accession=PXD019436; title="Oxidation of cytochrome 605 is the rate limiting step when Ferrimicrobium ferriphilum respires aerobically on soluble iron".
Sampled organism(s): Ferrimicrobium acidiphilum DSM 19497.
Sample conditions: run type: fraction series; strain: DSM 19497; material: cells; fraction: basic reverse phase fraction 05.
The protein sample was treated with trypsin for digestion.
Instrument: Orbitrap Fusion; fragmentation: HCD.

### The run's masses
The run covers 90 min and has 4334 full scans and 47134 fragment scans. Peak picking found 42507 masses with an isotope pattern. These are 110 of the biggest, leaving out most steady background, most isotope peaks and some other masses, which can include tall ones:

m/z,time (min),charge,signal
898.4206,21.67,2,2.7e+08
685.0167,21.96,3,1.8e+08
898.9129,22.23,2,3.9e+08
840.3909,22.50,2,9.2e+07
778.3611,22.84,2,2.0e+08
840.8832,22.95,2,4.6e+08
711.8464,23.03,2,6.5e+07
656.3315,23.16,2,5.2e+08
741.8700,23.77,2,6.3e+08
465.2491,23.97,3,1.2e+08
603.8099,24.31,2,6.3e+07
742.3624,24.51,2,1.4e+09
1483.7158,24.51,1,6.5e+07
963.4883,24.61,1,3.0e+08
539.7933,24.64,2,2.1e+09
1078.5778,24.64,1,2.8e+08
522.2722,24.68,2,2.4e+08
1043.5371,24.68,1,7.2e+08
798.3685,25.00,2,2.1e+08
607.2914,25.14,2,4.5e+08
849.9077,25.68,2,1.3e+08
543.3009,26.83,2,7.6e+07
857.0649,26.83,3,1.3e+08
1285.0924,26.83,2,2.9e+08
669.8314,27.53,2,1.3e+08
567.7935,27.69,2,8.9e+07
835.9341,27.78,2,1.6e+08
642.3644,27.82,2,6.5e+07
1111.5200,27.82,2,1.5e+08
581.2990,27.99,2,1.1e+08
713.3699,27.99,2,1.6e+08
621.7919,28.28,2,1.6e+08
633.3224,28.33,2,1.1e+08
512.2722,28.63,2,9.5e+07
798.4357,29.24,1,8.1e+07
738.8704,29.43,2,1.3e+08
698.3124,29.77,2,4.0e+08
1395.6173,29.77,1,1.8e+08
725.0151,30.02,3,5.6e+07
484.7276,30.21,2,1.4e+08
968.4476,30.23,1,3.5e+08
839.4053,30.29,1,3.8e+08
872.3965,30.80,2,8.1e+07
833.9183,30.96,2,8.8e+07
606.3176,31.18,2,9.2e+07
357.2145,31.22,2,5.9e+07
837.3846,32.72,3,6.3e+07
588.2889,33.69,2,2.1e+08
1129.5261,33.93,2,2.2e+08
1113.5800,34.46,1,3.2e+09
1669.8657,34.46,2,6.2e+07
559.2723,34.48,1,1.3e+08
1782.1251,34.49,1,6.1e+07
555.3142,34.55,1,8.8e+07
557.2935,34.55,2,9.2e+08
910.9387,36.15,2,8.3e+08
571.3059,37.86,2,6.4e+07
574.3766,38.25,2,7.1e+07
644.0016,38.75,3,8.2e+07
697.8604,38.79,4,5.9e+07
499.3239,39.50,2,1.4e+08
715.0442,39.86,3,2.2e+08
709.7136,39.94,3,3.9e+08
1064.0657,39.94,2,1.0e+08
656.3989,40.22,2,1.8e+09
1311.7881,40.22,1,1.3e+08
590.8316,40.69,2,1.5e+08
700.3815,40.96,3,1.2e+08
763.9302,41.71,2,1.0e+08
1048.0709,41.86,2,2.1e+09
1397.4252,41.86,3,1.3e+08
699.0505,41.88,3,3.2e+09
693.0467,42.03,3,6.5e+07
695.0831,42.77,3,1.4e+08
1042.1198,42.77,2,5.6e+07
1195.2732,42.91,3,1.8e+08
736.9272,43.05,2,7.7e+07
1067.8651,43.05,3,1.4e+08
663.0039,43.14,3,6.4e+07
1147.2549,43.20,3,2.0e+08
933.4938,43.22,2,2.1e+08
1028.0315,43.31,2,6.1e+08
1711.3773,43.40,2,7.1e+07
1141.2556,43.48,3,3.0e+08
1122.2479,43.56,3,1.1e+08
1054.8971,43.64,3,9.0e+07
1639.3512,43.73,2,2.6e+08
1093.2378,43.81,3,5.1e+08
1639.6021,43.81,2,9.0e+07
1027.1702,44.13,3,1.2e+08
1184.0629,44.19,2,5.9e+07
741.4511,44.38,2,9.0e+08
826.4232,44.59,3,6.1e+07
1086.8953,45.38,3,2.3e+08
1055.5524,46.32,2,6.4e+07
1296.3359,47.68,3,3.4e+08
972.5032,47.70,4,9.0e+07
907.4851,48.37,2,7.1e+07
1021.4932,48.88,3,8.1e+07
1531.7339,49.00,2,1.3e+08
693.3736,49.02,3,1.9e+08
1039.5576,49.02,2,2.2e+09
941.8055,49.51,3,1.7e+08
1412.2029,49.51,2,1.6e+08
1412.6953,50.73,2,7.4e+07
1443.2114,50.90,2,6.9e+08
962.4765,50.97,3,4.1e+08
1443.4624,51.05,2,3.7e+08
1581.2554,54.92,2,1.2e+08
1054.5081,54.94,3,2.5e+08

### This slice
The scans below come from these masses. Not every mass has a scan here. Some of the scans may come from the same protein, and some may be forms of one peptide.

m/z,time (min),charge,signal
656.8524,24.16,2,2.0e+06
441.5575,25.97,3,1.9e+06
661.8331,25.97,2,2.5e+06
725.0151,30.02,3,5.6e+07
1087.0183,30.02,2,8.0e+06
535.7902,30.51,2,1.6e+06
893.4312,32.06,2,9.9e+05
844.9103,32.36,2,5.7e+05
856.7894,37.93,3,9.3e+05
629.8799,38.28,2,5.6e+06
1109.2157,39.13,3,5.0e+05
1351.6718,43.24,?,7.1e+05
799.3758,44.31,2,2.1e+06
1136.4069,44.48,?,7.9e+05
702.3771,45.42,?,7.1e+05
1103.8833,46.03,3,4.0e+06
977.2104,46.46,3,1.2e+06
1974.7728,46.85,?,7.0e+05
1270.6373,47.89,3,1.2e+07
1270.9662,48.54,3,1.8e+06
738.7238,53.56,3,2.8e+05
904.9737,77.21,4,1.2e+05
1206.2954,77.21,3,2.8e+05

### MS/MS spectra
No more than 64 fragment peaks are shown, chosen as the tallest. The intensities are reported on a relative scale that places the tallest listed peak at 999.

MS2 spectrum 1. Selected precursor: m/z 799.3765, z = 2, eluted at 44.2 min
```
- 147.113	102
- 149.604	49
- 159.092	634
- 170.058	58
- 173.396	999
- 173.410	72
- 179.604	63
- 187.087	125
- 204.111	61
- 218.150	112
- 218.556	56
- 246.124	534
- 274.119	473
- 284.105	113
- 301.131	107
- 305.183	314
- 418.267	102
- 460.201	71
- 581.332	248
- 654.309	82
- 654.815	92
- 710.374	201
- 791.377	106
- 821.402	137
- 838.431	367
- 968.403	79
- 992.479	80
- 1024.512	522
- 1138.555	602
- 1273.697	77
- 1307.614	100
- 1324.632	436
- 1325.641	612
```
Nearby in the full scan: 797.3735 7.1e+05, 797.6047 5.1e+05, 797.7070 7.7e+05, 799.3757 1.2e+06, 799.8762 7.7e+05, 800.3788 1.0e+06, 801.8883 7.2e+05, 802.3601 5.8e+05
Putative IDs:
* SWWNWQEYLSAK [99%]
Annotation: 147.113 is y1 | 159.092 is Imm-W | 218.150 is y2 | 246.124 is a2 | 274.119 is b2 | 301.131 is WN internal | 305.183 is y3 | 418.267 is y4 | 460.201 is b3 | 581.332 is y5 | 654.309 is y10-NH3++ | 654.815 is y10-NH3++ iso1 | 710.374 is y6 | 821.402 is y7-NH3 | 838.431 is y7 | 1024.512 is y8 | 1138.555 is y9 | 1307.614 is y10-NH3 | 1324.632 is y10 | 1325.641 is y10 iso1

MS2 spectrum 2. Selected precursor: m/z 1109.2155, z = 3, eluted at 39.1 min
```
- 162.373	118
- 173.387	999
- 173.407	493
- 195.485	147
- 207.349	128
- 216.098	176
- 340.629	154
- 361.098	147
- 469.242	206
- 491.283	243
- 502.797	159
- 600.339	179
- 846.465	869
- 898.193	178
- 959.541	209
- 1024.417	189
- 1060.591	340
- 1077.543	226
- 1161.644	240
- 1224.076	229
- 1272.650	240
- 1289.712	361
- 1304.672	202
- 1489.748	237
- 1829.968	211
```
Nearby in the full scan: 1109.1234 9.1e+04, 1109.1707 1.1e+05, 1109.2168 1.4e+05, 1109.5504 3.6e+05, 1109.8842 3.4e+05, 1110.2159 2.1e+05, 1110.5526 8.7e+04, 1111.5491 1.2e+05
Putative IDs:
* TNISAIEAYNNLNATNNAM[Oxidation]QTTINQLSSGLK [90%]
Annotation: 216.098 is b2 | 469.242 is b5-H2O | 491.283 is y5 | 600.339 is b6 | 846.465 is y8 | 959.541 is y9 | 1060.591 is y10 | 1161.644 is y11 | 1289.712 is y12 | 1304.672 is b12 | 1489.748 is b14

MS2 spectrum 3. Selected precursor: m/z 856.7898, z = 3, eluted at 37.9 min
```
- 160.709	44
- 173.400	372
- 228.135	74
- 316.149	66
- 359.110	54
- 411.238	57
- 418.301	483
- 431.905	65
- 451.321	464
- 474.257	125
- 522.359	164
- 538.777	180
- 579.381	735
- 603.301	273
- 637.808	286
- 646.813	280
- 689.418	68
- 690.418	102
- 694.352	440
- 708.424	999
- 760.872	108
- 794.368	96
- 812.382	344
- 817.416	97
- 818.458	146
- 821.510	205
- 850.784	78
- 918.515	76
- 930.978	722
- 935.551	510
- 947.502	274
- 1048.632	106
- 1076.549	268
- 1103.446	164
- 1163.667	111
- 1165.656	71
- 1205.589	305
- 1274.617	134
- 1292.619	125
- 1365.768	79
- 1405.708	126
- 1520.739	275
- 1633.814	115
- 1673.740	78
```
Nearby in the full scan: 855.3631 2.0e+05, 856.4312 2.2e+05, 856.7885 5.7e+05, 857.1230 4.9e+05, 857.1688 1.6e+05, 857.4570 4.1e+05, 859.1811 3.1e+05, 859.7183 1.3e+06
Putative IDs: unidentified

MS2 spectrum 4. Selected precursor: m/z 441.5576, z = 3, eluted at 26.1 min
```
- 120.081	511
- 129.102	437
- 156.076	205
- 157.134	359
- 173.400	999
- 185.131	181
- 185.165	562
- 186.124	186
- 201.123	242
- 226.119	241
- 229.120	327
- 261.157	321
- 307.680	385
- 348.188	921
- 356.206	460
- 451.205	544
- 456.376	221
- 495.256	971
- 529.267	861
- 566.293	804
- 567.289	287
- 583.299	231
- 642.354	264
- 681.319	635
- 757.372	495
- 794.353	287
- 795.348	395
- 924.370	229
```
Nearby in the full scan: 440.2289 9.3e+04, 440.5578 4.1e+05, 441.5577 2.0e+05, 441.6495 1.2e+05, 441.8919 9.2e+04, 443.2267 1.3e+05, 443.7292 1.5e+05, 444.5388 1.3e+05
Putative IDs:
* GKQ[Deamidated]VDLDAFSNK [95%]
Annotation: 120.081 is Imm-F | 129.102 is y1-H2O | 186.124 is b2 | 201.123 is Q[Deamidated]V-CO internal | 229.120 is Q[Deamidated]V internal | 261.157 is y2 | 348.188 is y3 | 495.256 is y4 | 529.267 is b5 | 566.293 is y5 | 642.354 is b6 | 681.319 is y6 | 757.372 is b7

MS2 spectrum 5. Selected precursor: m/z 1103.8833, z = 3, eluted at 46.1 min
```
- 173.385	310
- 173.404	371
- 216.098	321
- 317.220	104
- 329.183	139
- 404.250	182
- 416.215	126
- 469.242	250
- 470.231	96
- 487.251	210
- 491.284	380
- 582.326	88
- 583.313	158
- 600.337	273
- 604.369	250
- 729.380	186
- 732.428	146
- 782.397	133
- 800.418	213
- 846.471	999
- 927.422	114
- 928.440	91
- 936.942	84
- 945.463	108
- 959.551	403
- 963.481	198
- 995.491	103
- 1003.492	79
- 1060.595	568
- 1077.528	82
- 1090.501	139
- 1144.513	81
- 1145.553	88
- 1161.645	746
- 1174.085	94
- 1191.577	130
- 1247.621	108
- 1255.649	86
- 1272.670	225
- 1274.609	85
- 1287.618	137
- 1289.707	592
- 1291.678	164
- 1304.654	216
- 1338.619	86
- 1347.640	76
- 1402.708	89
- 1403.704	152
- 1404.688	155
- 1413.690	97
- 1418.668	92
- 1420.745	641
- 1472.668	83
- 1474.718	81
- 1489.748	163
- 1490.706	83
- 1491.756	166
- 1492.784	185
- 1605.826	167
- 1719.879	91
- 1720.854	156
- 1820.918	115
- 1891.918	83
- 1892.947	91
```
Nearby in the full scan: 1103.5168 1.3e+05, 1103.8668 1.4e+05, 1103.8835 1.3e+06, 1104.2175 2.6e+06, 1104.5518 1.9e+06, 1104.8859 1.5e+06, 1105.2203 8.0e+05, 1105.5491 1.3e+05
Compared with scan 2, this peptide measures about 16.00 Da lighter. Shared peaks include that scan's b12, b14, y5, y8, y9, y10, y11 and y12.
Putative IDs:
* TNISAIEAYNNLNATNNAMQTTINQLSSGLK [99%]
Annotation: 216.098 is b2 | 317.220 is y3 | 329.183 is b3 | 404.250 is y4 | 416.215 is b4 | 469.242 is b5-H2O | 470.231 is b5-NH3 | 487.251 is b5 | 491.284 is y5 | 582.326 is b6-H2O | 583.313 is b6-NH3 | 600.337 is b6 | 604.369 is y6 | 729.380 is b7 | 732.428 is y7 | 782.397 is b8-H2O | 800.418 is b8 | 846.471 is y8 | 945.463 is b9-H2O | 959.551 is y9 | 963.481 is b9 | 1003.492 is y19++ | 1060.595 is y10 | 1077.528 is b10 | 1161.645 is y11 | 1174.085 is y22++ | 1191.577 is b11 | 1272.670 is y12-NH3 | 1287.618 is b12-NH3 | 1289.707 is y12 | 1304.654 is b12 | 1403.704 is y13-NH3 | 1420.745 is y13 | 1489.748 is b14 | 1605.826 is y15 | 1719.879 is y16 | 1820.918 is y17

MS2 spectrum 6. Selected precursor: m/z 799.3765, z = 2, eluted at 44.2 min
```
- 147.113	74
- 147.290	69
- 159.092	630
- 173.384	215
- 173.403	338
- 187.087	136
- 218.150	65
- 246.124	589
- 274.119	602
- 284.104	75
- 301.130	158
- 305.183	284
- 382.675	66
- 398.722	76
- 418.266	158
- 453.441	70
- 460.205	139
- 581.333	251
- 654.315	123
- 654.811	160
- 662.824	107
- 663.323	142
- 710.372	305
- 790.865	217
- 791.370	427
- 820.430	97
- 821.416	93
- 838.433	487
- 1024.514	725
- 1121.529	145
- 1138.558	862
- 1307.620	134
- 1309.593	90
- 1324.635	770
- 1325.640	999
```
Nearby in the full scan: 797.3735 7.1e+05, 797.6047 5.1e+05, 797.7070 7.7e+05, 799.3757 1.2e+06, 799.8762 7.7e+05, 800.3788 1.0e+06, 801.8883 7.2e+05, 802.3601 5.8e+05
The same precursor as scan 1 and at about the same time. Shared peaks include that scan's y3, y4, y5, y6, y7, y8, y9 and y10.
Putative IDs:
* SWWNWQEYLSAK [99%]
Annotation: 147.113 is y1 | 159.092 is Imm-W | 218.150 is y2 | 246.124 is a2 | 274.119 is b2 | 301.130 is WN internal | 305.183 is y3 | 418.266 is y4 | 581.333 is y5 | 654.315 is y10-NH3++ | 654.811 is y10-NH3++ iso1 | 662.824 is y10++ | 663.323 is y10++ iso1 | 710.372 is y6 | 790.865 is p-NH3++ | 820.430 is y7-H2O | 838.433 is y7 | 1024.514 is y8 | 1121.529 is y9-NH3 | 1138.558 is y9 | 1307.620 is y10-NH3 | 1324.635 is y10 | 1325.640 is y10 iso1

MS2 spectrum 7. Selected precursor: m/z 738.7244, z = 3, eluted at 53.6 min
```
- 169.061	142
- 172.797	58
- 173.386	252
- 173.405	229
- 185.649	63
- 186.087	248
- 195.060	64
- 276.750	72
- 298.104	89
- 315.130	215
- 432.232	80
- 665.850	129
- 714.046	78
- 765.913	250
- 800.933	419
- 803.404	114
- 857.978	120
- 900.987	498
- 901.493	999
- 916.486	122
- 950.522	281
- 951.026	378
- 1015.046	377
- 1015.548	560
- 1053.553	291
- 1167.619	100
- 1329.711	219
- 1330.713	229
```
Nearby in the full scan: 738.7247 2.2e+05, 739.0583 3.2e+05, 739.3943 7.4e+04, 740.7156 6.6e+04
Putative IDs:
* GQEVSLASIYIHLIEEWAR [99%]
Annotation: 169.061 is b2-NH3 | 186.087 is b2 | 298.104 is b3-NH3 | 315.130 is b3 | 432.232 is y3 | 800.933 is y13++ | 803.404 is y6 | 900.987 is y15++ | 901.493 is y15++ iso1 | 916.486 is y7 | 950.522 is y16++ | 951.026 is y16++ iso1 | 1015.046 is y17++ | 1015.548 is y17++ iso1 | 1053.553 is y8 | 1329.711 is y10 | 1330.713 is y10 iso1

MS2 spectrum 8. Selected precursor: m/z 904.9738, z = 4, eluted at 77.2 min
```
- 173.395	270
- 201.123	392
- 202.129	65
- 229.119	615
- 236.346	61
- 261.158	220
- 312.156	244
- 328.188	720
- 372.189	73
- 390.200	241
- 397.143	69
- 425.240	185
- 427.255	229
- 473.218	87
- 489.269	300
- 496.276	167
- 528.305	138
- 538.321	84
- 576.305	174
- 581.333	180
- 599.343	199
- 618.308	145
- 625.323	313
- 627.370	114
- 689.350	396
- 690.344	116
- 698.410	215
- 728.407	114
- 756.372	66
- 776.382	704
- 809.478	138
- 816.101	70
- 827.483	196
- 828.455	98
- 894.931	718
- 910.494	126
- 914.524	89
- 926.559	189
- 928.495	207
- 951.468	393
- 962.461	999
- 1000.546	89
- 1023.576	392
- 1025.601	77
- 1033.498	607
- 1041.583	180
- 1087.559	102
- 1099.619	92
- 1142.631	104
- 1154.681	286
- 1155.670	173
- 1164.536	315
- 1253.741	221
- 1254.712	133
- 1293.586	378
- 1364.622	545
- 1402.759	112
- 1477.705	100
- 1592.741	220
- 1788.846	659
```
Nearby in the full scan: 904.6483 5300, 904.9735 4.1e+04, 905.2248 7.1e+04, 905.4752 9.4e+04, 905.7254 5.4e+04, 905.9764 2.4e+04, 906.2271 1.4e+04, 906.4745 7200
Putative IDs:
* DLVVTAVETLLVSDLFLPVDIAEMAWSAEVENK [99%]
Annotation: 201.123 is a2 | 202.129 is a2 iso1 | 229.119 is b2 | 261.158 is y2 | 312.156 is PVD internal | 328.188 is b3 | 372.189 is y3-H2O | 390.200 is y3 | 425.240 is LPVD internal | 427.255 is b4 | 473.218 is y8-NH3++ | 489.269 is y4 | 496.276 is PVDIA internal | 528.305 is b5 | 581.333 is b6-H2O | 599.343 is b6 | 618.308 is y5 | 625.323 is PVDIAE internal | 689.350 is y6 | 698.410 is b7 | 776.382 is y7 | 894.931 is y16++ | 910.494 is b9-H2O | 928.495 is b9 | 951.468 is y17++ | 962.461 is y8 | 1023.576 is b10-H2O | 1033.498 is y9 | 1041.583 is b10 | 1154.681 is b11 | 1164.536 is y10 | 1253.741 is b12 | 1293.586 is y11 | 1364.622 is y12 | 1477.705 is y13 | 1592.741 is y14 | 1788.846 is y16

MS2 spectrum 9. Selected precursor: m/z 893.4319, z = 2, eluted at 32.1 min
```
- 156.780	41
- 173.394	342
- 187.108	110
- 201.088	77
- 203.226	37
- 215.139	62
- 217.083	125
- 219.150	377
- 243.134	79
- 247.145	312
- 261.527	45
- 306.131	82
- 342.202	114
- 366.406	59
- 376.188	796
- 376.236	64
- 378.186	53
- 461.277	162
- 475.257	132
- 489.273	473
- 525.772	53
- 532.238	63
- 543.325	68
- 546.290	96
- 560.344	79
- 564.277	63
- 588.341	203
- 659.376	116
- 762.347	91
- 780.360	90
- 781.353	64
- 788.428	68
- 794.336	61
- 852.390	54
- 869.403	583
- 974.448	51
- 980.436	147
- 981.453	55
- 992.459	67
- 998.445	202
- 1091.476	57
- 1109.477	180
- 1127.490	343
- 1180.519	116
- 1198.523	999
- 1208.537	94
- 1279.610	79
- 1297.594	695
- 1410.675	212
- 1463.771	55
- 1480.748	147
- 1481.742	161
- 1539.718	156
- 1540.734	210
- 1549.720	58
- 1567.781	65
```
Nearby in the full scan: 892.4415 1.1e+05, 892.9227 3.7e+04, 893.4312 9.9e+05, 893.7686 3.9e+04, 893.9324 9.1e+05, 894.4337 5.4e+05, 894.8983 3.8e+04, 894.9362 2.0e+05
Putative IDs:
* FVEIVAEEPQ[Deamidated]HTVSEA [90%]
Annotation: 187.108 is VS internal | 201.088 is y2-H2O | 215.139 is EI-CO internal | 217.083 is SE internal | 219.150 is a2 | 243.134 is EI internal | 247.145 is b2 | 306.131 is y3 | 342.202 is VEI internal | 376.188 is b3 | 461.277 is a4 | 489.273 is b4 | 560.344 is a5 | 564.277 is PQ[Deamidated]HTV internal | 588.341 is b5 | 659.376 is b6 | 788.428 is b7 | 869.403 is y8 | 980.436 is y9-H2O | 998.445 is y9 | 1109.477 is y10-H2O | 1127.490 is y10 | 1180.519 is y11-H2O | 1198.523 is y11 | 1297.594 is y12 | 1410.675 is y13 | 1480.748 is b13 | 1481.742 is b13 iso1 | 1539.718 is y14 | 1540.734 is y14 iso1 | 1567.781 is b14

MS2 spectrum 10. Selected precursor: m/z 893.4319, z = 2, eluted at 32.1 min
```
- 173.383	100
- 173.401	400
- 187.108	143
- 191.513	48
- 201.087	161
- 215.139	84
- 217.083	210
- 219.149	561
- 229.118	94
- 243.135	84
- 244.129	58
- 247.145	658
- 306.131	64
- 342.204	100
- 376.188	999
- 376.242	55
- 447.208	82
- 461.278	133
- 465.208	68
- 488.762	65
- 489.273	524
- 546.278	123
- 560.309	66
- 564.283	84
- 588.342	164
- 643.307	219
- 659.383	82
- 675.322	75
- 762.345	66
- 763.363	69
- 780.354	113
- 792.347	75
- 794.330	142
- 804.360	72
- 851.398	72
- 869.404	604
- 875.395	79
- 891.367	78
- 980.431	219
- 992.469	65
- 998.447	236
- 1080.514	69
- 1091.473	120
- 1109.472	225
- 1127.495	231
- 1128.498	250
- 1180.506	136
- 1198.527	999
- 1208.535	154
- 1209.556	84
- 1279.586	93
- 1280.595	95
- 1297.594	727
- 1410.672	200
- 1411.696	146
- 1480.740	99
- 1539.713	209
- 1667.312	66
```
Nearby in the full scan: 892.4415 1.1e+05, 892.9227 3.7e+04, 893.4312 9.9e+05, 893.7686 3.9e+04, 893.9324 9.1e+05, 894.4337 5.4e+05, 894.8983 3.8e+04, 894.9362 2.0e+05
The same precursor as scan 9 and at about the same time. The peaks in common include that scan's y3, y8, y9, y10, y11, y12, y13 and y14.
Putative IDs:
* FVEIVAEEPQ[Deamidated]HTVSEA [98%]
Annotation: 187.108 is VS internal | 201.087 is y2-H2O | 215.139 is EI-CO internal | 217.083 is SE internal | 219.149 is a2 | 229.118 is VE internal | 243.135 is EI internal | 247.145 is b2 | 306.131 is y3 | 342.204 is VEI internal | 376.188 is b3 | 461.278 is a4 | 465.208 is PQ[Deamidated]HT internal | 489.273 is b4 | 564.283 is PQ[Deamidated]HTV internal | 588.342 is b5 | 643.307 is y6 | 659.383 is b6 | 851.398 is y8-H2O | 869.404 is y8 | 980.431 is y9-H2O | 998.447 is y9 | 1109.472 is y10-H2O | 1127.495 is y10 | 1128.498 is y10 iso1 | 1180.506 is y11-H2O | 1198.527 is y11 | 1279.586 is y12-H2O | 1280.595 is y12-H2O iso1 | 1297.594 is y12 | 1410.672 is y13 | 1480.740 is b13 | 1539.713 is y14

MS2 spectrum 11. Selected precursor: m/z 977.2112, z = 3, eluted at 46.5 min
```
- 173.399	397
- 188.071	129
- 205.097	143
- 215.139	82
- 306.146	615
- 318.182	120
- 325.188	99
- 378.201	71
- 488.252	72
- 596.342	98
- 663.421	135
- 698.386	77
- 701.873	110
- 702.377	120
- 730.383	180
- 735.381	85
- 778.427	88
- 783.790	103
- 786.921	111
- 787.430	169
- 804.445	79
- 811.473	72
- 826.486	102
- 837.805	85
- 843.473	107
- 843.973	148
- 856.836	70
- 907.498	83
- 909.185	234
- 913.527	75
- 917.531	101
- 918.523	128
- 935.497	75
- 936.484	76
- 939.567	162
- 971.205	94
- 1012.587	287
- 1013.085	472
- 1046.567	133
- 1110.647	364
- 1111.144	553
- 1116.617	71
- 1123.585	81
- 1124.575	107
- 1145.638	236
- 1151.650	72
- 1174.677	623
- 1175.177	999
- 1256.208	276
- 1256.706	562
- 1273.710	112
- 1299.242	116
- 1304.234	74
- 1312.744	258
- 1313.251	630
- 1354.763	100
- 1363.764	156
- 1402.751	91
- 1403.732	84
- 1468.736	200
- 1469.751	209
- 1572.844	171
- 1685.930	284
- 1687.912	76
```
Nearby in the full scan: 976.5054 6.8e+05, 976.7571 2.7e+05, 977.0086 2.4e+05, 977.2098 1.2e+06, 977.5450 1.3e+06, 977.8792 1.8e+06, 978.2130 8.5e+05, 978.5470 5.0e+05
Putative IDs:
* ASPIQVHALEVQEGLLKPLPVQYLTW [99%]
Annotation: 205.097 is y1 | 306.146 is y2 | 325.188 is PVQ internal | 378.201 is YLT internal | 488.252 is PVQY internal | 596.342 is b6 | 698.386 is PLPVQY internal | 701.873 is b13++ | 702.377 is b13++ iso1 | 730.383 is b14++ | 786.921 is b15++ | 787.430 is b15++ iso1 | 804.445 is b8 | 843.473 is b16++ | 843.973 is b16++ iso1 | 917.531 is b9 | 971.205 is p-H2O+++ | 1012.587 is b19++ | 1013.085 is b19++ iso1 | 1046.567 is b10 | 1110.647 is b21++ | 1111.144 is b21++ iso1 | 1116.617 is y9 | 1145.638 is b11 | 1174.677 is b22++ | 1175.177 is b22++ iso1 | 1256.208 is b23++ | 1256.706 is b23++ iso1 | 1273.710 is b12 | 1304.234 is b24-NH3++ | 1312.744 is b24++ | 1313.251 is b24++ iso1 | 1354.763 is b25-NH3++ | 1402.751 is b13 | 1572.844 is b15 | 1685.930 is b16

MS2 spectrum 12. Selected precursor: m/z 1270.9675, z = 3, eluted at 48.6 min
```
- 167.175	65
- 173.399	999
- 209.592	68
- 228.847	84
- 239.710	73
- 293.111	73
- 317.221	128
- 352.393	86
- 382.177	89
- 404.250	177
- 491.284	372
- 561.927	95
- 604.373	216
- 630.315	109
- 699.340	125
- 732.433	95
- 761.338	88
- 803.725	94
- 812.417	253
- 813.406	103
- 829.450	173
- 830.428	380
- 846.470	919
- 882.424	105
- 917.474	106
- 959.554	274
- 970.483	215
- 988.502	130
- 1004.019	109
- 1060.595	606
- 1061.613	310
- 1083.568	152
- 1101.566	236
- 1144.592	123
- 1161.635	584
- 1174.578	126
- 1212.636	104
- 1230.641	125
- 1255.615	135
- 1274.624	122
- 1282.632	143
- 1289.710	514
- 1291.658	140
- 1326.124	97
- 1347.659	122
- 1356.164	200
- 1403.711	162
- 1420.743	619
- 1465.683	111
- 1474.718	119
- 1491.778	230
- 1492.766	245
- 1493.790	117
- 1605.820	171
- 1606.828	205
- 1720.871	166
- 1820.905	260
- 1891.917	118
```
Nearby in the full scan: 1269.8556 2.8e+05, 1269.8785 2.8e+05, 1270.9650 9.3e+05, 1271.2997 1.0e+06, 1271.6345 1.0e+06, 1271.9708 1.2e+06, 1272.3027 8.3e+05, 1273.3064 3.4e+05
Against scan 5, this peptide measures about 501.25 Da heavier. Recurring here: scan 5's y8, y9, y10, y11, y12, y13, y15 and y17. Moved by the same mass: that scan's b3 to 830.428 (b8 here), b4 to 917.474 (b9 here), b5 to 988.502 (b10 here), b6 to 1101.566 (b11 here), b7 to 1230.641 (b12 here).
Putative IDs:
* SLSVN[Deamidated]TNISAIEAYNNLNATNNAMQTTINQLSSGLK [60%]
* SLSVNTN[Deamidated]ISAIEAYNNLNATNNAMQTTINQLSSGLK [30%]
The site of the modification is ambiguous.
Annotation (top candidate): 317.221 is y3 | 404.250 is y4 | 491.284 is y5 | 604.373 is y6 | 699.340 is b7-H2O | 732.433 is y7 | 812.417 is b8-H2O | 813.406 is b8-NH3 | 829.450 is y8-NH3 | 830.428 is b8 | 846.470 is y8 | 917.474 is b9 | 959.554 is y9 | 970.483 is b10-H2O | 988.502 is b10 | 1060.595 is y10 | 1083.568 is b11-H2O | 1101.566 is b11 | 1161.635 is y11 | 1230.641 is b12 | 1255.615 is y23++ | 1282.632 is y24-NH3++ | 1289.710 is y12 | 1403.711 is y13-NH3 | 1420.743 is y13 | 1491.778 is y14 | 1605.820 is y15 | 1606.828 is y15 iso1 | 1820.905 is y17 | 1891.917 is y18

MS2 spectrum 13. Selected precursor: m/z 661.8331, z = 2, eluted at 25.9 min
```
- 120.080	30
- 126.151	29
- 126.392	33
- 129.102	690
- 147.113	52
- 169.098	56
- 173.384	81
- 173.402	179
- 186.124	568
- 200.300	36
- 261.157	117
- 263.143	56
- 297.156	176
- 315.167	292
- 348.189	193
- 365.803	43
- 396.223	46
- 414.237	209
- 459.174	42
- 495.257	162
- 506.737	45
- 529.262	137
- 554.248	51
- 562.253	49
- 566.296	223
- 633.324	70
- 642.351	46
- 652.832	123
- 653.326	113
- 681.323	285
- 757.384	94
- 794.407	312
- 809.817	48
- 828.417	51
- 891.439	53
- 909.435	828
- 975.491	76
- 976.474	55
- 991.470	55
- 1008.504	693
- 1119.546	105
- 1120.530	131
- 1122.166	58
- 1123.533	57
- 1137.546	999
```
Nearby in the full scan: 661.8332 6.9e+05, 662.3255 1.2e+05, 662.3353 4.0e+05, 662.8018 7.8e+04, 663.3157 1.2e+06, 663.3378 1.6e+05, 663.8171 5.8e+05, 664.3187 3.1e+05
Same neutral mass as scan 4, at another charge and at about the same time. Shared peaks include scan 4's b2, b5, b6, y2, y3, y4, y5 and y6.
Putative IDs:
* GKQ[Deamidated]VDLDAFSNK [99%]
Annotation: 120.080 is Imm-F | 129.102 is y1-H2O | 147.113 is y1 | 169.098 is b2-NH3 | 186.124 is b2 | 261.157 is y2 | 297.156 is b3-H2O | 315.167 is b3 | 348.189 is y3 | 396.223 is b4-H2O | 414.237 is b4 | 495.257 is y4 | 529.262 is b5 | 566.296 is y5 | 633.324 is y11++ | 642.351 is b6 | 652.832 is p-H2O++ | 653.326 is p-NH3++ | 681.323 is y6 | 794.407 is y7 | 828.417 is b8 | 909.435 is y8 | 991.470 is y9-NH3 | 1008.504 is y9 | 1119.546 is y10-H2O | 1120.530 is y10-NH3 | 1137.546 is y10

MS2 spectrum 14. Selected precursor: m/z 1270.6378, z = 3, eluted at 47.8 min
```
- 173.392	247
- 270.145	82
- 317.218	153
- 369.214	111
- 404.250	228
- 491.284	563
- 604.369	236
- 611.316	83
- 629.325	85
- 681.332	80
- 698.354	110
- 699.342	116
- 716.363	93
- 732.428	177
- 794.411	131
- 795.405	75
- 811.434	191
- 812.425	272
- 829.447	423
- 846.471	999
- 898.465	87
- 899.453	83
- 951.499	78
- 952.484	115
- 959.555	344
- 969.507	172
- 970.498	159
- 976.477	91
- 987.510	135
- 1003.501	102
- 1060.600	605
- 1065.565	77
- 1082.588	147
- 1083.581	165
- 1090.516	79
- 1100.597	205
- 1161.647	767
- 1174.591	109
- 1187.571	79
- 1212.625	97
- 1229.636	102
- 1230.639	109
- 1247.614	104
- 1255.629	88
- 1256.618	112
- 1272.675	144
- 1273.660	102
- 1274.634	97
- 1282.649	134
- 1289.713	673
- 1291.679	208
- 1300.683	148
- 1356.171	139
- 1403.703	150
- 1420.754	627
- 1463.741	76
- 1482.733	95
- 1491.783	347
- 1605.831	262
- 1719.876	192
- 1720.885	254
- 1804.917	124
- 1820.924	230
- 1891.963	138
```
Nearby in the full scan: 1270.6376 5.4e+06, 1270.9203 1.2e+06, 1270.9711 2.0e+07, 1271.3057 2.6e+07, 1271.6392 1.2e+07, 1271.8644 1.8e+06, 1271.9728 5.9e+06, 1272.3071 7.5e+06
Compared with scan 5, the neutral mass is about 500.26 Da heavier. Shared peaks include that scan's y10, y11, y12, y13, y15, y16, y17 and y19++. Moved by the same mass: that scan's b2 to 716.363 (b7 here), b3 to 829.447 (b8 here), b5 to 987.510 (b10 here), b6 to 1100.597 (b11 here), b7 to 1229.636 (b12 here).
Putative IDs:
* SLSVNTNISAIEAYNNLNATNNAMQTTINQLSSGLK [99%]
Annotation: 270.145 is b3-H2O | 317.218 is y3 | 369.214 is b4-H2O | 404.250 is y4 | 491.284 is y5 | 604.369 is y6 | 698.354 is b7-H2O | 699.342 is b7-NH3 | 716.363 is b7 | 732.428 is y7 | 794.411 is y15-H2O++ | 811.434 is b8-H2O | 812.425 is b8-NH3 | 829.447 is b8 | 846.471 is y8 | 898.465 is b9-H2O | 899.453 is b9-NH3 | 959.555 is y9 | 969.507 is b10-H2O | 970.498 is b10-NH3 | 987.510 is b10 | 1003.501 is y19++ | 1060.600 is y10 | 1082.588 is b11-H2O | 1083.581 is b11-NH3 | 1100.597 is b11 | 1161.647 is y11 | 1212.625 is b12-NH3 | 1229.636 is b12 | 1230.639 is b12 iso1 | 1255.629 is y23++ | 1272.675 is y12-NH3 | 1289.713 is y12 | 1300.683 is b13 | 1420.754 is y13 | 1463.741 is b14 | 1482.733 is y28-NH3++ | 1491.783 is y14 | 1605.831 is y15 | 1719.876 is y16 | 1720.885 is y16 iso1 | 1804.917 is b17 | 1820.924 is y17 | 1891.963 is y18

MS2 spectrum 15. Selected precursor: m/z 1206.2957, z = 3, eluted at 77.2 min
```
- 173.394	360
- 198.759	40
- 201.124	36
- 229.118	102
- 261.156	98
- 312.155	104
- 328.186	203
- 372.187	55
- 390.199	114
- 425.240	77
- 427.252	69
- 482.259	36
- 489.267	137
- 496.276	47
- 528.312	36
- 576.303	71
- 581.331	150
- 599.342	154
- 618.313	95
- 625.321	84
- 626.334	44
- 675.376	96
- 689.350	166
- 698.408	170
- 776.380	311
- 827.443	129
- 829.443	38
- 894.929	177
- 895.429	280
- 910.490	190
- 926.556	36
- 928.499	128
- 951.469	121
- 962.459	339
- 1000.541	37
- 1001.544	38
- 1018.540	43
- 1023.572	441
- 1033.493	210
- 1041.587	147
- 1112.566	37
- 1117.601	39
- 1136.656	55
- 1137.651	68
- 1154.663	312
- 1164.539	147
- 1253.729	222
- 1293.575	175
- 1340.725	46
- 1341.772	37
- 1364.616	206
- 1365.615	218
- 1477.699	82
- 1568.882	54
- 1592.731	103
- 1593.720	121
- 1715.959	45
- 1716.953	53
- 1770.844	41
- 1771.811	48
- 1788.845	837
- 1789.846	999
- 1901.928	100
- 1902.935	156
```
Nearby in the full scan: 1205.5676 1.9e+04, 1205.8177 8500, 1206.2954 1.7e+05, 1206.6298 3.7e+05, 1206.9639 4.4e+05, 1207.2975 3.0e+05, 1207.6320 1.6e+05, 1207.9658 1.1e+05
Same neutral mass as scan 8, in a different charge state and at about the same time. The peaks in common include that scan's y10, y11, y12, y13, y14, y16, y16++ and y17++.
Putative IDs:
* DLVVTAVETLLVSDLFLPVDIAEMAWSAEVENK [99%]
Annotation: 201.124 is a2 | 229.118 is b2 | 261.156 is y2 | 312.155 is PVD internal | 328.186 is b3 | 372.187 is y3-H2O | 390.199 is y3 | 425.240 is LPVD internal | 427.252 is b4 | 489.267 is y4 | 496.276 is PVDIA internal | 581.331 is b6-H2O | 599.342 is b6 | 618.313 is y5 | 625.321 is PVDIAE internal | 689.350 is y6 | 698.408 is b7 | 776.380 is y7 | 827.443 is b8 | 894.929 is y16++ | 895.429 is y16++ iso1 | 910.490 is b9-H2O | 928.499 is b9 | 951.469 is y17++ | 962.459 is y8 | 1023.572 is b10-H2O | 1033.493 is y9 | 1041.587 is b10 | 1136.656 is b11-H2O | 1137.651 is b11-H2O iso1 | 1154.663 is b11 | 1164.539 is y10 | 1253.729 is b12 | 1293.575 is y11 | 1364.616 is y12 | 1365.615 is y12 iso1 | 1477.699 is y13 | 1568.882 is b15 | 1592.731 is y14 | 1715.959 is b16 | 1716.953 is b16 iso1 | 1770.844 is y16-H2O | 1771.811 is y16-NH3 | 1788.845 is y16 | 1789.846 is y16 iso1 | 1901.928 is y17 | 1902.935 is y17 iso1

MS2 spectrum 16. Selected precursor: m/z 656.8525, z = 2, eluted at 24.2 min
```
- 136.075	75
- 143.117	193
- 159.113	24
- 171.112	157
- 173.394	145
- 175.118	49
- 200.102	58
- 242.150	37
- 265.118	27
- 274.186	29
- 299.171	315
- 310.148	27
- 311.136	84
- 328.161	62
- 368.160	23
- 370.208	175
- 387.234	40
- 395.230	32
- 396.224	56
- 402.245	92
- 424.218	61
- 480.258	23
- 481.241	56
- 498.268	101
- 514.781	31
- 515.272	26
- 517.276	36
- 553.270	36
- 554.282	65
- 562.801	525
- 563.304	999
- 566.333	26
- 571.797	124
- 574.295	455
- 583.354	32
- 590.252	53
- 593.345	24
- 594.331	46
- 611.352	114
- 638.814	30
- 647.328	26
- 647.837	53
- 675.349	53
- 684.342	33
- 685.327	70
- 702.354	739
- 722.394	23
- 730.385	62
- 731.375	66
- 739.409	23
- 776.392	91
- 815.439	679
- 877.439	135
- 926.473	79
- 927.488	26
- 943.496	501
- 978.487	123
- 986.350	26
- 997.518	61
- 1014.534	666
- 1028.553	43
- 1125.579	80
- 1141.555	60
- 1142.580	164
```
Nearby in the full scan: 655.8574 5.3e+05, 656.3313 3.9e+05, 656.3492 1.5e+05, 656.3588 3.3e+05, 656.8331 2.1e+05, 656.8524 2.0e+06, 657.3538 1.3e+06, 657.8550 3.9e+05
Putative IDs:
* GIQAQIQGDQVR [99%]
Annotation: 143.117 is a2 | 171.112 is b2 | 175.118 is y1 | 200.102 is QA internal | 242.150 is IQ internal | 274.186 is y2 | 299.171 is b3 | 328.161 is QAQ internal | 370.208 is b4 | 402.245 is y3 | 480.258 is b5-H2O | 481.241 is b5-NH3 | 498.268 is b5 | 517.276 is y4 | 562.801 is y10-H2O++ | 571.797 is y10++ | 574.295 is y5 | 583.354 is a6 | 593.345 is b6-H2O | 594.331 is b6-NH3 | 611.352 is b6 | 647.837 is p-H2O++ | 684.342 is y6-H2O | 685.327 is y6-NH3 | 702.354 is y6 | 739.409 is b7 | 815.439 is y7 | 926.473 is y8-NH3 | 943.496 is y8 | 997.518 is y9-NH3 | 1014.534 is y9 | 1125.579 is y10-NH3 | 1142.580 is y10

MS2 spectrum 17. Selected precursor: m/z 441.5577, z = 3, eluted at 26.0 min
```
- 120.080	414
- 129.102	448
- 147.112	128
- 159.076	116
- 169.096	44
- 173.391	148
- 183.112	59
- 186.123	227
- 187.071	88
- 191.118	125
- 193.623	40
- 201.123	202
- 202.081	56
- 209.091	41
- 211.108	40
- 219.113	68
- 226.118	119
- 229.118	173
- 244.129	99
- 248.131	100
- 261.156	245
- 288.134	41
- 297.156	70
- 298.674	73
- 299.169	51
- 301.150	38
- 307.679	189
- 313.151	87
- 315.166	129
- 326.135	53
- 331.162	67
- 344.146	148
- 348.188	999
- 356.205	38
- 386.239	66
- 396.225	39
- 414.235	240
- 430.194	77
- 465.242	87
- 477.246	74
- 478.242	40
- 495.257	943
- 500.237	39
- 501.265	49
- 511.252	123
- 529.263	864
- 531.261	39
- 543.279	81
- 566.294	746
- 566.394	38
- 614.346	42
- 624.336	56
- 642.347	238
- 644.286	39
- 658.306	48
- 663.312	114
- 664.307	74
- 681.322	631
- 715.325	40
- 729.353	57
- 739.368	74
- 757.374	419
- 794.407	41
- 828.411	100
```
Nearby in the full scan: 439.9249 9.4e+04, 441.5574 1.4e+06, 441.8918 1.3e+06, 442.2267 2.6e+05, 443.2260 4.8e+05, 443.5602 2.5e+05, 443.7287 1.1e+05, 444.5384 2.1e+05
Same precursor as scan 4 and at about the same time. Shared peaks include scan 4's b5, b6, b7, y2, y3, y4, y5 and y6.
Putative IDs:
* GKQ[Deamidated]VDLDAFSNK [99%]
Annotation: 120.080 is Imm-F | 129.102 is y1-H2O | 147.112 is y1 | 159.076 is DA-CO internal | 169.096 is b2-NH3 | 186.123 is b2 | 187.071 is DA internal | 191.118 is AF-CO internal | 201.123 is Q[Deamidated]V-CO internal | 202.081 is SN internal | 219.113 is AF internal | 229.118 is Q[Deamidated]V internal | 244.129 is y2-NH3 | 248.131 is y4++ | 261.156 is y2 | 297.156 is b3-H2O | 315.166 is b3 | 331.162 is y3-NH3 | 344.146 is Q[Deamidated]VD internal | 348.188 is y3 | 386.239 is a4 | 396.225 is b4-H2O | 414.235 is b4 | 477.246 is y4-H2O | 495.257 is y4 | 501.265 is a5 | 511.252 is b5-H2O | 529.263 is b5 | 566.294 is y5 | 624.336 is b6-H2O | 642.347 is b6 | 663.312 is y6-H2O | 681.322 is y6 | 739.368 is b7-H2O | 757.374 is b7 | 794.407 is y7 | 828.411 is b8

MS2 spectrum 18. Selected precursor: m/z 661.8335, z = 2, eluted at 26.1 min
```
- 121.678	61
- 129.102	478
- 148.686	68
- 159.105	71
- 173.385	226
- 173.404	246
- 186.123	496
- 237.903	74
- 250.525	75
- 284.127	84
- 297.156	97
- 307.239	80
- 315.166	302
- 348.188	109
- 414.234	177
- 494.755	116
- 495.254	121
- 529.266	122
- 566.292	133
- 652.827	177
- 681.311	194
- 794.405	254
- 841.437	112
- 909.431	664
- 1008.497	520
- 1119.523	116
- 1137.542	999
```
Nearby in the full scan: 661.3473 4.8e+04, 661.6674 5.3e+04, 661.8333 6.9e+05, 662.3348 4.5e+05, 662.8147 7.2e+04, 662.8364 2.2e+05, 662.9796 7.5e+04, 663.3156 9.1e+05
Same precursor as scan 13 and at about the same time. Shared peaks include scan 13's b5, y3, y4, y5, y7, y8, y9 and y10.
Putative IDs:
* GKQ[Deamidated]VDLDAFSNK [99%]
Annotation: 129.102 is y1-H2O | 186.123 is b2 | 297.156 is b3-H2O | 315.166 is b3 | 348.188 is y3 | 414.234 is b4 | 495.254 is y4 | 529.266 is b5 | 566.292 is y5 | 652.827 is p-H2O++ | 794.405 is y7 | 909.431 is y8 | 1008.497 is y9 | 1119.523 is y10-H2O | 1137.542 is y10

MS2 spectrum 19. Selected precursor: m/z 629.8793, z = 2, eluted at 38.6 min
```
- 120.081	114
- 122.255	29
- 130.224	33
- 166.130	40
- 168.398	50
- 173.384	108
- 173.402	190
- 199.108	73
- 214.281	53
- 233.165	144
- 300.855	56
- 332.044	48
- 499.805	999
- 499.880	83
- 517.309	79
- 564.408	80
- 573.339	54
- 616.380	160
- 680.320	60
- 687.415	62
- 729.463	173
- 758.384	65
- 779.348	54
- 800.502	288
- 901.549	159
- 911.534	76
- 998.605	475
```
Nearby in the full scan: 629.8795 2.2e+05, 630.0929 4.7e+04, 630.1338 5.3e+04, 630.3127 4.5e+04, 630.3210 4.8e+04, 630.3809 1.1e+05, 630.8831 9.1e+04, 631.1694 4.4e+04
Putative IDs:
* LFPTALVQTIR [99%]
Annotation: 120.081 is Imm-F | 199.108 is PT internal | 233.165 is a2 | 499.805 is y9++ | 517.309 is y4 | 573.339 is y10++ | 616.380 is y5 | 729.463 is y6 | 800.502 is y7 | 901.549 is y8 | 998.605 is y9

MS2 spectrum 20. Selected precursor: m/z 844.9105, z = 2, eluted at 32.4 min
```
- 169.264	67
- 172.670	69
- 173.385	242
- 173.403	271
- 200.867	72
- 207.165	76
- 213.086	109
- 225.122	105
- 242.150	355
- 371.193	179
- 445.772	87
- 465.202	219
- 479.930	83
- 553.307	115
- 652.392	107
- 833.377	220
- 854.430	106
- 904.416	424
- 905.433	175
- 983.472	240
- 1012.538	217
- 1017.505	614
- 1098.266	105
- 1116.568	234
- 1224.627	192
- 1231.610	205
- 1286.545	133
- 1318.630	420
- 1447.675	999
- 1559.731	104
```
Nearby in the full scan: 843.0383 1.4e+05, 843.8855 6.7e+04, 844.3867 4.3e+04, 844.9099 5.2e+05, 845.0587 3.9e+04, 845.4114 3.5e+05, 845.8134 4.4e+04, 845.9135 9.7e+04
Putative IDs:
* IQESDVIARPDPDSF [99%]
Annotation: 213.086 is PD internal | 225.122 is b2-NH3 | 242.150 is b2 | 371.193 is b3 | 465.202 is y4 | 833.377 is y7 | 904.416 is y8 | 1012.538 is b9 | 1017.505 is y9 | 1116.568 is y10 | 1224.627 is b11 | 1231.610 is y11 | 1318.630 is y12 | 1447.675 is y13

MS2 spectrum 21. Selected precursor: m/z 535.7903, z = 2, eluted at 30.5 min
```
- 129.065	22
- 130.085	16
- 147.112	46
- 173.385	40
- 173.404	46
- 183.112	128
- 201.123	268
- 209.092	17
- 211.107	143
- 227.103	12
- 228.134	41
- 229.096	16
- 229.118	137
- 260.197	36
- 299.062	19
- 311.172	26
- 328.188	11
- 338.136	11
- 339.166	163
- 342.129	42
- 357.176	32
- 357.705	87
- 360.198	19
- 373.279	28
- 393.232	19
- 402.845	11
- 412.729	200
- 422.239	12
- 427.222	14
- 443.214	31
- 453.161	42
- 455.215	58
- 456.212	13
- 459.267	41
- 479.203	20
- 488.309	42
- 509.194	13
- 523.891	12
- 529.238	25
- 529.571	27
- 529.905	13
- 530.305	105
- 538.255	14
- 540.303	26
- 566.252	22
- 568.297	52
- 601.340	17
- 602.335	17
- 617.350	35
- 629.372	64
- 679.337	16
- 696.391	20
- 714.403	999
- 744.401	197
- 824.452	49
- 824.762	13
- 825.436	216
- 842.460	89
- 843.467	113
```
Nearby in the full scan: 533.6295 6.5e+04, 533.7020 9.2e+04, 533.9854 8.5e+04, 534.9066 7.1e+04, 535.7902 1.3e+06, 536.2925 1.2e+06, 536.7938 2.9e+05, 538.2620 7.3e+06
Putative IDs:
* EVQPEDLLK [99%]
Annotation: 130.085 is y1-NH3 | 147.112 is y1 | 201.123 is a2 | 209.092 is PE-H2O internal | 211.107 is b2-H2O | 227.103 is PE internal | 228.134 is VQ internal | 229.118 is b2 | 260.197 is y2 | 339.166 is b3-H2O | 342.129 is PED internal | 357.176 is b3 | 357.705 is y6++ | 373.279 is y3 | 412.729 is y7-H2O++ | 455.215 is PEDL internal | 488.309 is y4 | 568.297 is PEDLL internal | 617.350 is y5 | 696.391 is y6-H2O | 714.403 is y6 | 824.452 is y7-H2O | 825.436 is y7-NH3 | 842.460 is y7

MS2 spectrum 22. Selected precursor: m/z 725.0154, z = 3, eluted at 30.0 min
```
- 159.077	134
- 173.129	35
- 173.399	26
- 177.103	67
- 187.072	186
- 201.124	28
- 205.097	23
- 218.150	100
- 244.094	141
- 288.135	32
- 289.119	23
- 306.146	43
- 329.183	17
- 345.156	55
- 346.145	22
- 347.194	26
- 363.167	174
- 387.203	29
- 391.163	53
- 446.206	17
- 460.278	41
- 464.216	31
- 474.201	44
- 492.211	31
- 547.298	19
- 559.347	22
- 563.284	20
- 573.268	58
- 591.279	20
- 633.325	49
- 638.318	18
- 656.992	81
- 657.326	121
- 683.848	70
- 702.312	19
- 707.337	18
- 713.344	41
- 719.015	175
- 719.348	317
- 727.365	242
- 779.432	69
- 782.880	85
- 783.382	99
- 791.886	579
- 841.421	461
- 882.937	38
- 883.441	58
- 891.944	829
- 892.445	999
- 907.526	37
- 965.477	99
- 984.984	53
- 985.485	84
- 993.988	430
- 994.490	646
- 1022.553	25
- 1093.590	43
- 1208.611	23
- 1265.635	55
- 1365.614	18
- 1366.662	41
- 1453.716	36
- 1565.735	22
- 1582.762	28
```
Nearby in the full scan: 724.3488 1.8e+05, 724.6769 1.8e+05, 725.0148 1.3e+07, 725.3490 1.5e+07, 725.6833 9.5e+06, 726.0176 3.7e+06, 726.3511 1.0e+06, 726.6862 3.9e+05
Putative IDs:
* GEGFTVESTGDADKGYVLQ[Deamidated]AK [99%]
Annotation: 159.077 is a2 | 177.103 is GF-CO internal | 187.072 is b2 | 201.124 is y2-NH3 | 205.097 is GF internal | 218.150 is y2 | 244.094 is b3 | 288.135 is GFT-H2O internal | 306.146 is GFT internal | 329.183 is y3-H2O | 347.194 is y3 | 363.167 is a4 | 391.163 is b4 | 460.278 is y4 | 464.216 is a5 | 474.201 is b5-H2O | 492.211 is b5 | 547.298 is y10++ | 559.347 is y5 | 563.284 is a6 | 573.268 is b6-H2O | 591.279 is b6 | 633.325 is y12++ | 683.848 is y13++ | 702.312 is b7-H2O | 719.015 is p-H2O+++ | 719.348 is p-H2O+++ iso1 | 727.365 is y14++ | 779.432 is y7 | 782.880 is y15-H2O++ | 783.382 is y15-H2O++ iso1 | 791.886 is y15++ | 841.421 is y16++ | 882.937 is y17-H2O++ | 883.441 is y17-H2O++ iso1 | 891.944 is y17++ | 892.445 is y17++ iso1 | 907.526 is y8 | 965.477 is y18++ | 984.984 is y19-H2O++ | 985.485 is y19-NH3++ | 993.988 is y19++ | 994.490 is y19++ iso1 | 1022.553 is y9 | 1093.590 is y10 | 1208.611 is y11 | 1265.635 is y12 | 1453.716 is y14 | 1565.735 is y15-NH3 | 1582.762 is y15

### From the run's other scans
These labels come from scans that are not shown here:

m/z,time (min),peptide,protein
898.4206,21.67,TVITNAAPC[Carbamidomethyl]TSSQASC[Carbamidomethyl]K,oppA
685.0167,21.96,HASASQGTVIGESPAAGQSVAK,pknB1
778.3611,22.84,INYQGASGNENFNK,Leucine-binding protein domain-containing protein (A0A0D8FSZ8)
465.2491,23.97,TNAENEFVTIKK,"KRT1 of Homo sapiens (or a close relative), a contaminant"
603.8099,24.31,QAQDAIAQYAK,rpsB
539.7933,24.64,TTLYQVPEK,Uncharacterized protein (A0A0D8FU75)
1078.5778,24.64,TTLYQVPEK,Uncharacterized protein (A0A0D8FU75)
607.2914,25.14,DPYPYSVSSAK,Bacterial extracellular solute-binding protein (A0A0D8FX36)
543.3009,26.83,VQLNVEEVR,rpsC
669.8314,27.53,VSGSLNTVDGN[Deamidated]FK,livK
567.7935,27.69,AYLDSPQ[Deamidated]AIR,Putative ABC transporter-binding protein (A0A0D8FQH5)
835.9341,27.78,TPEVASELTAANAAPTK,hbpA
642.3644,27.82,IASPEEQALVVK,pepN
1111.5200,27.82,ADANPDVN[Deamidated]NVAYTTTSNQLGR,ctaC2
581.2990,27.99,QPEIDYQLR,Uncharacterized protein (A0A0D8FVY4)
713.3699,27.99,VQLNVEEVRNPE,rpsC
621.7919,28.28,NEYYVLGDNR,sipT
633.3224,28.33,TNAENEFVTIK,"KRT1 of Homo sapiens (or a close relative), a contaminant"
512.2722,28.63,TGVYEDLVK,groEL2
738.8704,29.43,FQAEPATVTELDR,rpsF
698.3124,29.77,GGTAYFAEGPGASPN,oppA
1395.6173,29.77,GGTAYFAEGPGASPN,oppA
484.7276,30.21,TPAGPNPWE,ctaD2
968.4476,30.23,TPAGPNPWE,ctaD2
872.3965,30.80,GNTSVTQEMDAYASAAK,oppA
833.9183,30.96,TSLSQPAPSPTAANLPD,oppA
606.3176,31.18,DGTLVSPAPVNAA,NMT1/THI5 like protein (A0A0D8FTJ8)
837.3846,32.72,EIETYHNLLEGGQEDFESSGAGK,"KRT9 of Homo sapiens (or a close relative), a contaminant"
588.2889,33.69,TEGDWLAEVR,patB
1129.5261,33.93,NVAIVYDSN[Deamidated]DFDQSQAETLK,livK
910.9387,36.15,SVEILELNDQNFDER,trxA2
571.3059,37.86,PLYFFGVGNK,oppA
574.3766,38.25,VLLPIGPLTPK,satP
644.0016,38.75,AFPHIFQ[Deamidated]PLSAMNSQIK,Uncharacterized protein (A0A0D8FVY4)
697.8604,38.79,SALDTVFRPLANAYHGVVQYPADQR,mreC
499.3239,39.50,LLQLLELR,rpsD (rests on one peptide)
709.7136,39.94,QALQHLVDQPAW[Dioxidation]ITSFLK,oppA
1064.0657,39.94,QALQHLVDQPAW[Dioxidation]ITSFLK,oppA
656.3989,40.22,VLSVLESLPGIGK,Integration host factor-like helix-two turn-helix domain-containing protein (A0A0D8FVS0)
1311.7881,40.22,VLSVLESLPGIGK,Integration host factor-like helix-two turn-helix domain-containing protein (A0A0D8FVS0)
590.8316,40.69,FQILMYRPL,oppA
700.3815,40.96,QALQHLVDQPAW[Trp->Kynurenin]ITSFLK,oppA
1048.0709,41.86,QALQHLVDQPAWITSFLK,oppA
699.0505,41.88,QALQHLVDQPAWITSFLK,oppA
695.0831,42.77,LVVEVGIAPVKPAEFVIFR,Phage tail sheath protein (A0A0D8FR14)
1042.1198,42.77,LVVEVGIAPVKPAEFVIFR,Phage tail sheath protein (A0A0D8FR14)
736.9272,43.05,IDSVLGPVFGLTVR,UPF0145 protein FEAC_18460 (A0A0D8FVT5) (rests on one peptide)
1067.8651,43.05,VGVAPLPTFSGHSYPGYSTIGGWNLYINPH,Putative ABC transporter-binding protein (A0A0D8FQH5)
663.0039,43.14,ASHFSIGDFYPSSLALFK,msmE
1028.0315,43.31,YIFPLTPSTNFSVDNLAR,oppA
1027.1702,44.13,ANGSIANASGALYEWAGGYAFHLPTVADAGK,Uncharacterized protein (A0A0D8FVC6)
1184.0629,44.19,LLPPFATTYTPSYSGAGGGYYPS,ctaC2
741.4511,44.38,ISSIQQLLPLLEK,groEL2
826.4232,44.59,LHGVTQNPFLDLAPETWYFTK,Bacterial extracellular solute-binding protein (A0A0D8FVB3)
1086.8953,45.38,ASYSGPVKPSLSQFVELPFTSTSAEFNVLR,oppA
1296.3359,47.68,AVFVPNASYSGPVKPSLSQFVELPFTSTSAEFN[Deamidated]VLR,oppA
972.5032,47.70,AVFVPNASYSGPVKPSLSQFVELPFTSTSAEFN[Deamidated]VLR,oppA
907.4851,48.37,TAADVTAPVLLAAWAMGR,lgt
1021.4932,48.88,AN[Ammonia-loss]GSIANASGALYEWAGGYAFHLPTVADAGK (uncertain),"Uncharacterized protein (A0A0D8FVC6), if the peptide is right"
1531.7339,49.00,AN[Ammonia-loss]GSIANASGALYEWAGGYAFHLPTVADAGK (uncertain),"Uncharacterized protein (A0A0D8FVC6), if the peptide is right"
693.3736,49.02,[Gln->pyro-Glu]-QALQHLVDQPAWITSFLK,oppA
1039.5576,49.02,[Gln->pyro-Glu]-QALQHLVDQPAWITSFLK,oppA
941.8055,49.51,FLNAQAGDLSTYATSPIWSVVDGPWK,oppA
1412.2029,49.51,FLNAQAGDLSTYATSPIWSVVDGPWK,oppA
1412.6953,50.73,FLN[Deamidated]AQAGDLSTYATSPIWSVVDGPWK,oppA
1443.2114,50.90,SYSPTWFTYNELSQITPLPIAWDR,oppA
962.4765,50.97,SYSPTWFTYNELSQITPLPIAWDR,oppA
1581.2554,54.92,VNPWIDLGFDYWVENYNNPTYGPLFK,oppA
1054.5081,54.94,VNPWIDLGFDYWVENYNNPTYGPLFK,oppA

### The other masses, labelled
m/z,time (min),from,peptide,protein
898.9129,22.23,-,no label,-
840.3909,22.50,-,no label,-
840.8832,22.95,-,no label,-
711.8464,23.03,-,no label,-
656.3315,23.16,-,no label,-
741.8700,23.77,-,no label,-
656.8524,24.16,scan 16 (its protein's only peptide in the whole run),GIQAQIQGDQVR,Nucleotide-binding protein FEAC_04310 (A0A0D8FYQ6) (rests on one peptide)
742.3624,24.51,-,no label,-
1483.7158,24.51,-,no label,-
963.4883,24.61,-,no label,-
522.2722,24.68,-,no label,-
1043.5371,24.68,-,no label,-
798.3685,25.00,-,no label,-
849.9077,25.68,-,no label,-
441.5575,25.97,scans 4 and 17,GKQ[Deamidated]VDLDAFSNK,Uncharacterized protein (A0A0D8FTL5)
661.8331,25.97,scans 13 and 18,GKQ[Deamidated]VDLDAFSNK,Uncharacterized protein (A0A0D8FTL5)
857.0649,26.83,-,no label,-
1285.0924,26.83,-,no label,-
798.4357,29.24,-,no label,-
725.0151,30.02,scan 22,GEGFTVESTGDADKGYVLQ[Deamidated]AK,Uncharacterized protein (A0A0D8FTL5)
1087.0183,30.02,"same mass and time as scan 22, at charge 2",GEGFTVESTGDADKGYVLQ[Deamidated]AK,Uncharacterized protein (A0A0D8FTL5)
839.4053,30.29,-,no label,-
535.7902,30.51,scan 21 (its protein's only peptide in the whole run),EVQPEDLLK,clpX (rests on one peptide)
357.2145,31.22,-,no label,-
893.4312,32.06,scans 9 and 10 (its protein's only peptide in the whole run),FVEIVAEEPQ[Deamidated]HTVSEA,Uncharacterized protein (A0A0D8FYV0) (rests on one peptide)
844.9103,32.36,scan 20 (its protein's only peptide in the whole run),IQESDVIARPDPDSF,glnA2 (rests on one peptide)
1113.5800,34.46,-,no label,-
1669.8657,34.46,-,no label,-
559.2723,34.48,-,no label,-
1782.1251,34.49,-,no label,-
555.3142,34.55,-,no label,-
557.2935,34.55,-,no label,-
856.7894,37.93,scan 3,no label,-
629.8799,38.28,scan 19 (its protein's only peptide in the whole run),LFPTALVQTIR,Glycosyl transferase family 2 (A0A0D8FX89) (rests on one peptide)
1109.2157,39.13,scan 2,TNISAIEAYNNLNATNNAM[Oxidation]QTTINQLSSGLK,hag
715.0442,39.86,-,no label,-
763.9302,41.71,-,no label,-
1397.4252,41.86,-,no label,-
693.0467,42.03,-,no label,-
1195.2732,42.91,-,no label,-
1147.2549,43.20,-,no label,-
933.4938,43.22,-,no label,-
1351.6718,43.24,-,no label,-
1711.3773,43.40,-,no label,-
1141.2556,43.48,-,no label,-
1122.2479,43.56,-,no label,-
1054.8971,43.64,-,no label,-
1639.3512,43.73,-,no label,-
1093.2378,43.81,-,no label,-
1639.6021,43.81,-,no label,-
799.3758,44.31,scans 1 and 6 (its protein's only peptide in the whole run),SWWNWQEYLSAK,dmsA (rests on one peptide)
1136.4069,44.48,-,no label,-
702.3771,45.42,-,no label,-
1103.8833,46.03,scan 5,TNISAIEAYNNLNATNNAMQTTINQLSSGLK,hag
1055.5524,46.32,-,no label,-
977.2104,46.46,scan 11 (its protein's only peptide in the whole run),ASPIQVHALEVQEGLLKPLPVQYLTW,dppB1 (rests on one peptide)
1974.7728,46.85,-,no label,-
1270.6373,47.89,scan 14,SLSVNTNISAIEAYNNLNATNNAMQTTINQLSSGLK,hag
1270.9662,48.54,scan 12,SLSVN[Deamidated]TNISAIEAYNNLNATNNAMQTTINQLSSGLK (site uncertain),hag
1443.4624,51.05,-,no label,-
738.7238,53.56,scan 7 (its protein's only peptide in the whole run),GQEVSLASIYIHLIEEWAR,DinB superfamily protein (A0A0D8FTV7) (rests on one peptide)
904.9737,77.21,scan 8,DLVVTAVETLLVSDLFLPVDIAEMAWSAEVENK,Uncharacterized protein (A0A0D8FTL5)
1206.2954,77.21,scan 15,DLVVTAVETLLVSDLFLPVDIAEMAWSAEVENK,Uncharacterized protein (A0A0D8FTL5)

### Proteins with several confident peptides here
- Scans 2, 5, 12 and 14: 2 peptides of Flagellin (hag, A0A0D8FYD3). These scans cover residues 2-37 of its 277 residues.
- Scans 4, 8, 13, 15, 17, 18 and 22: 3 peptides of Uncharacterized protein (FEAC_18280, A0A0D8FTL5). These scans cover residues 11-22, 29-49 and 87-119 of its 128 residues.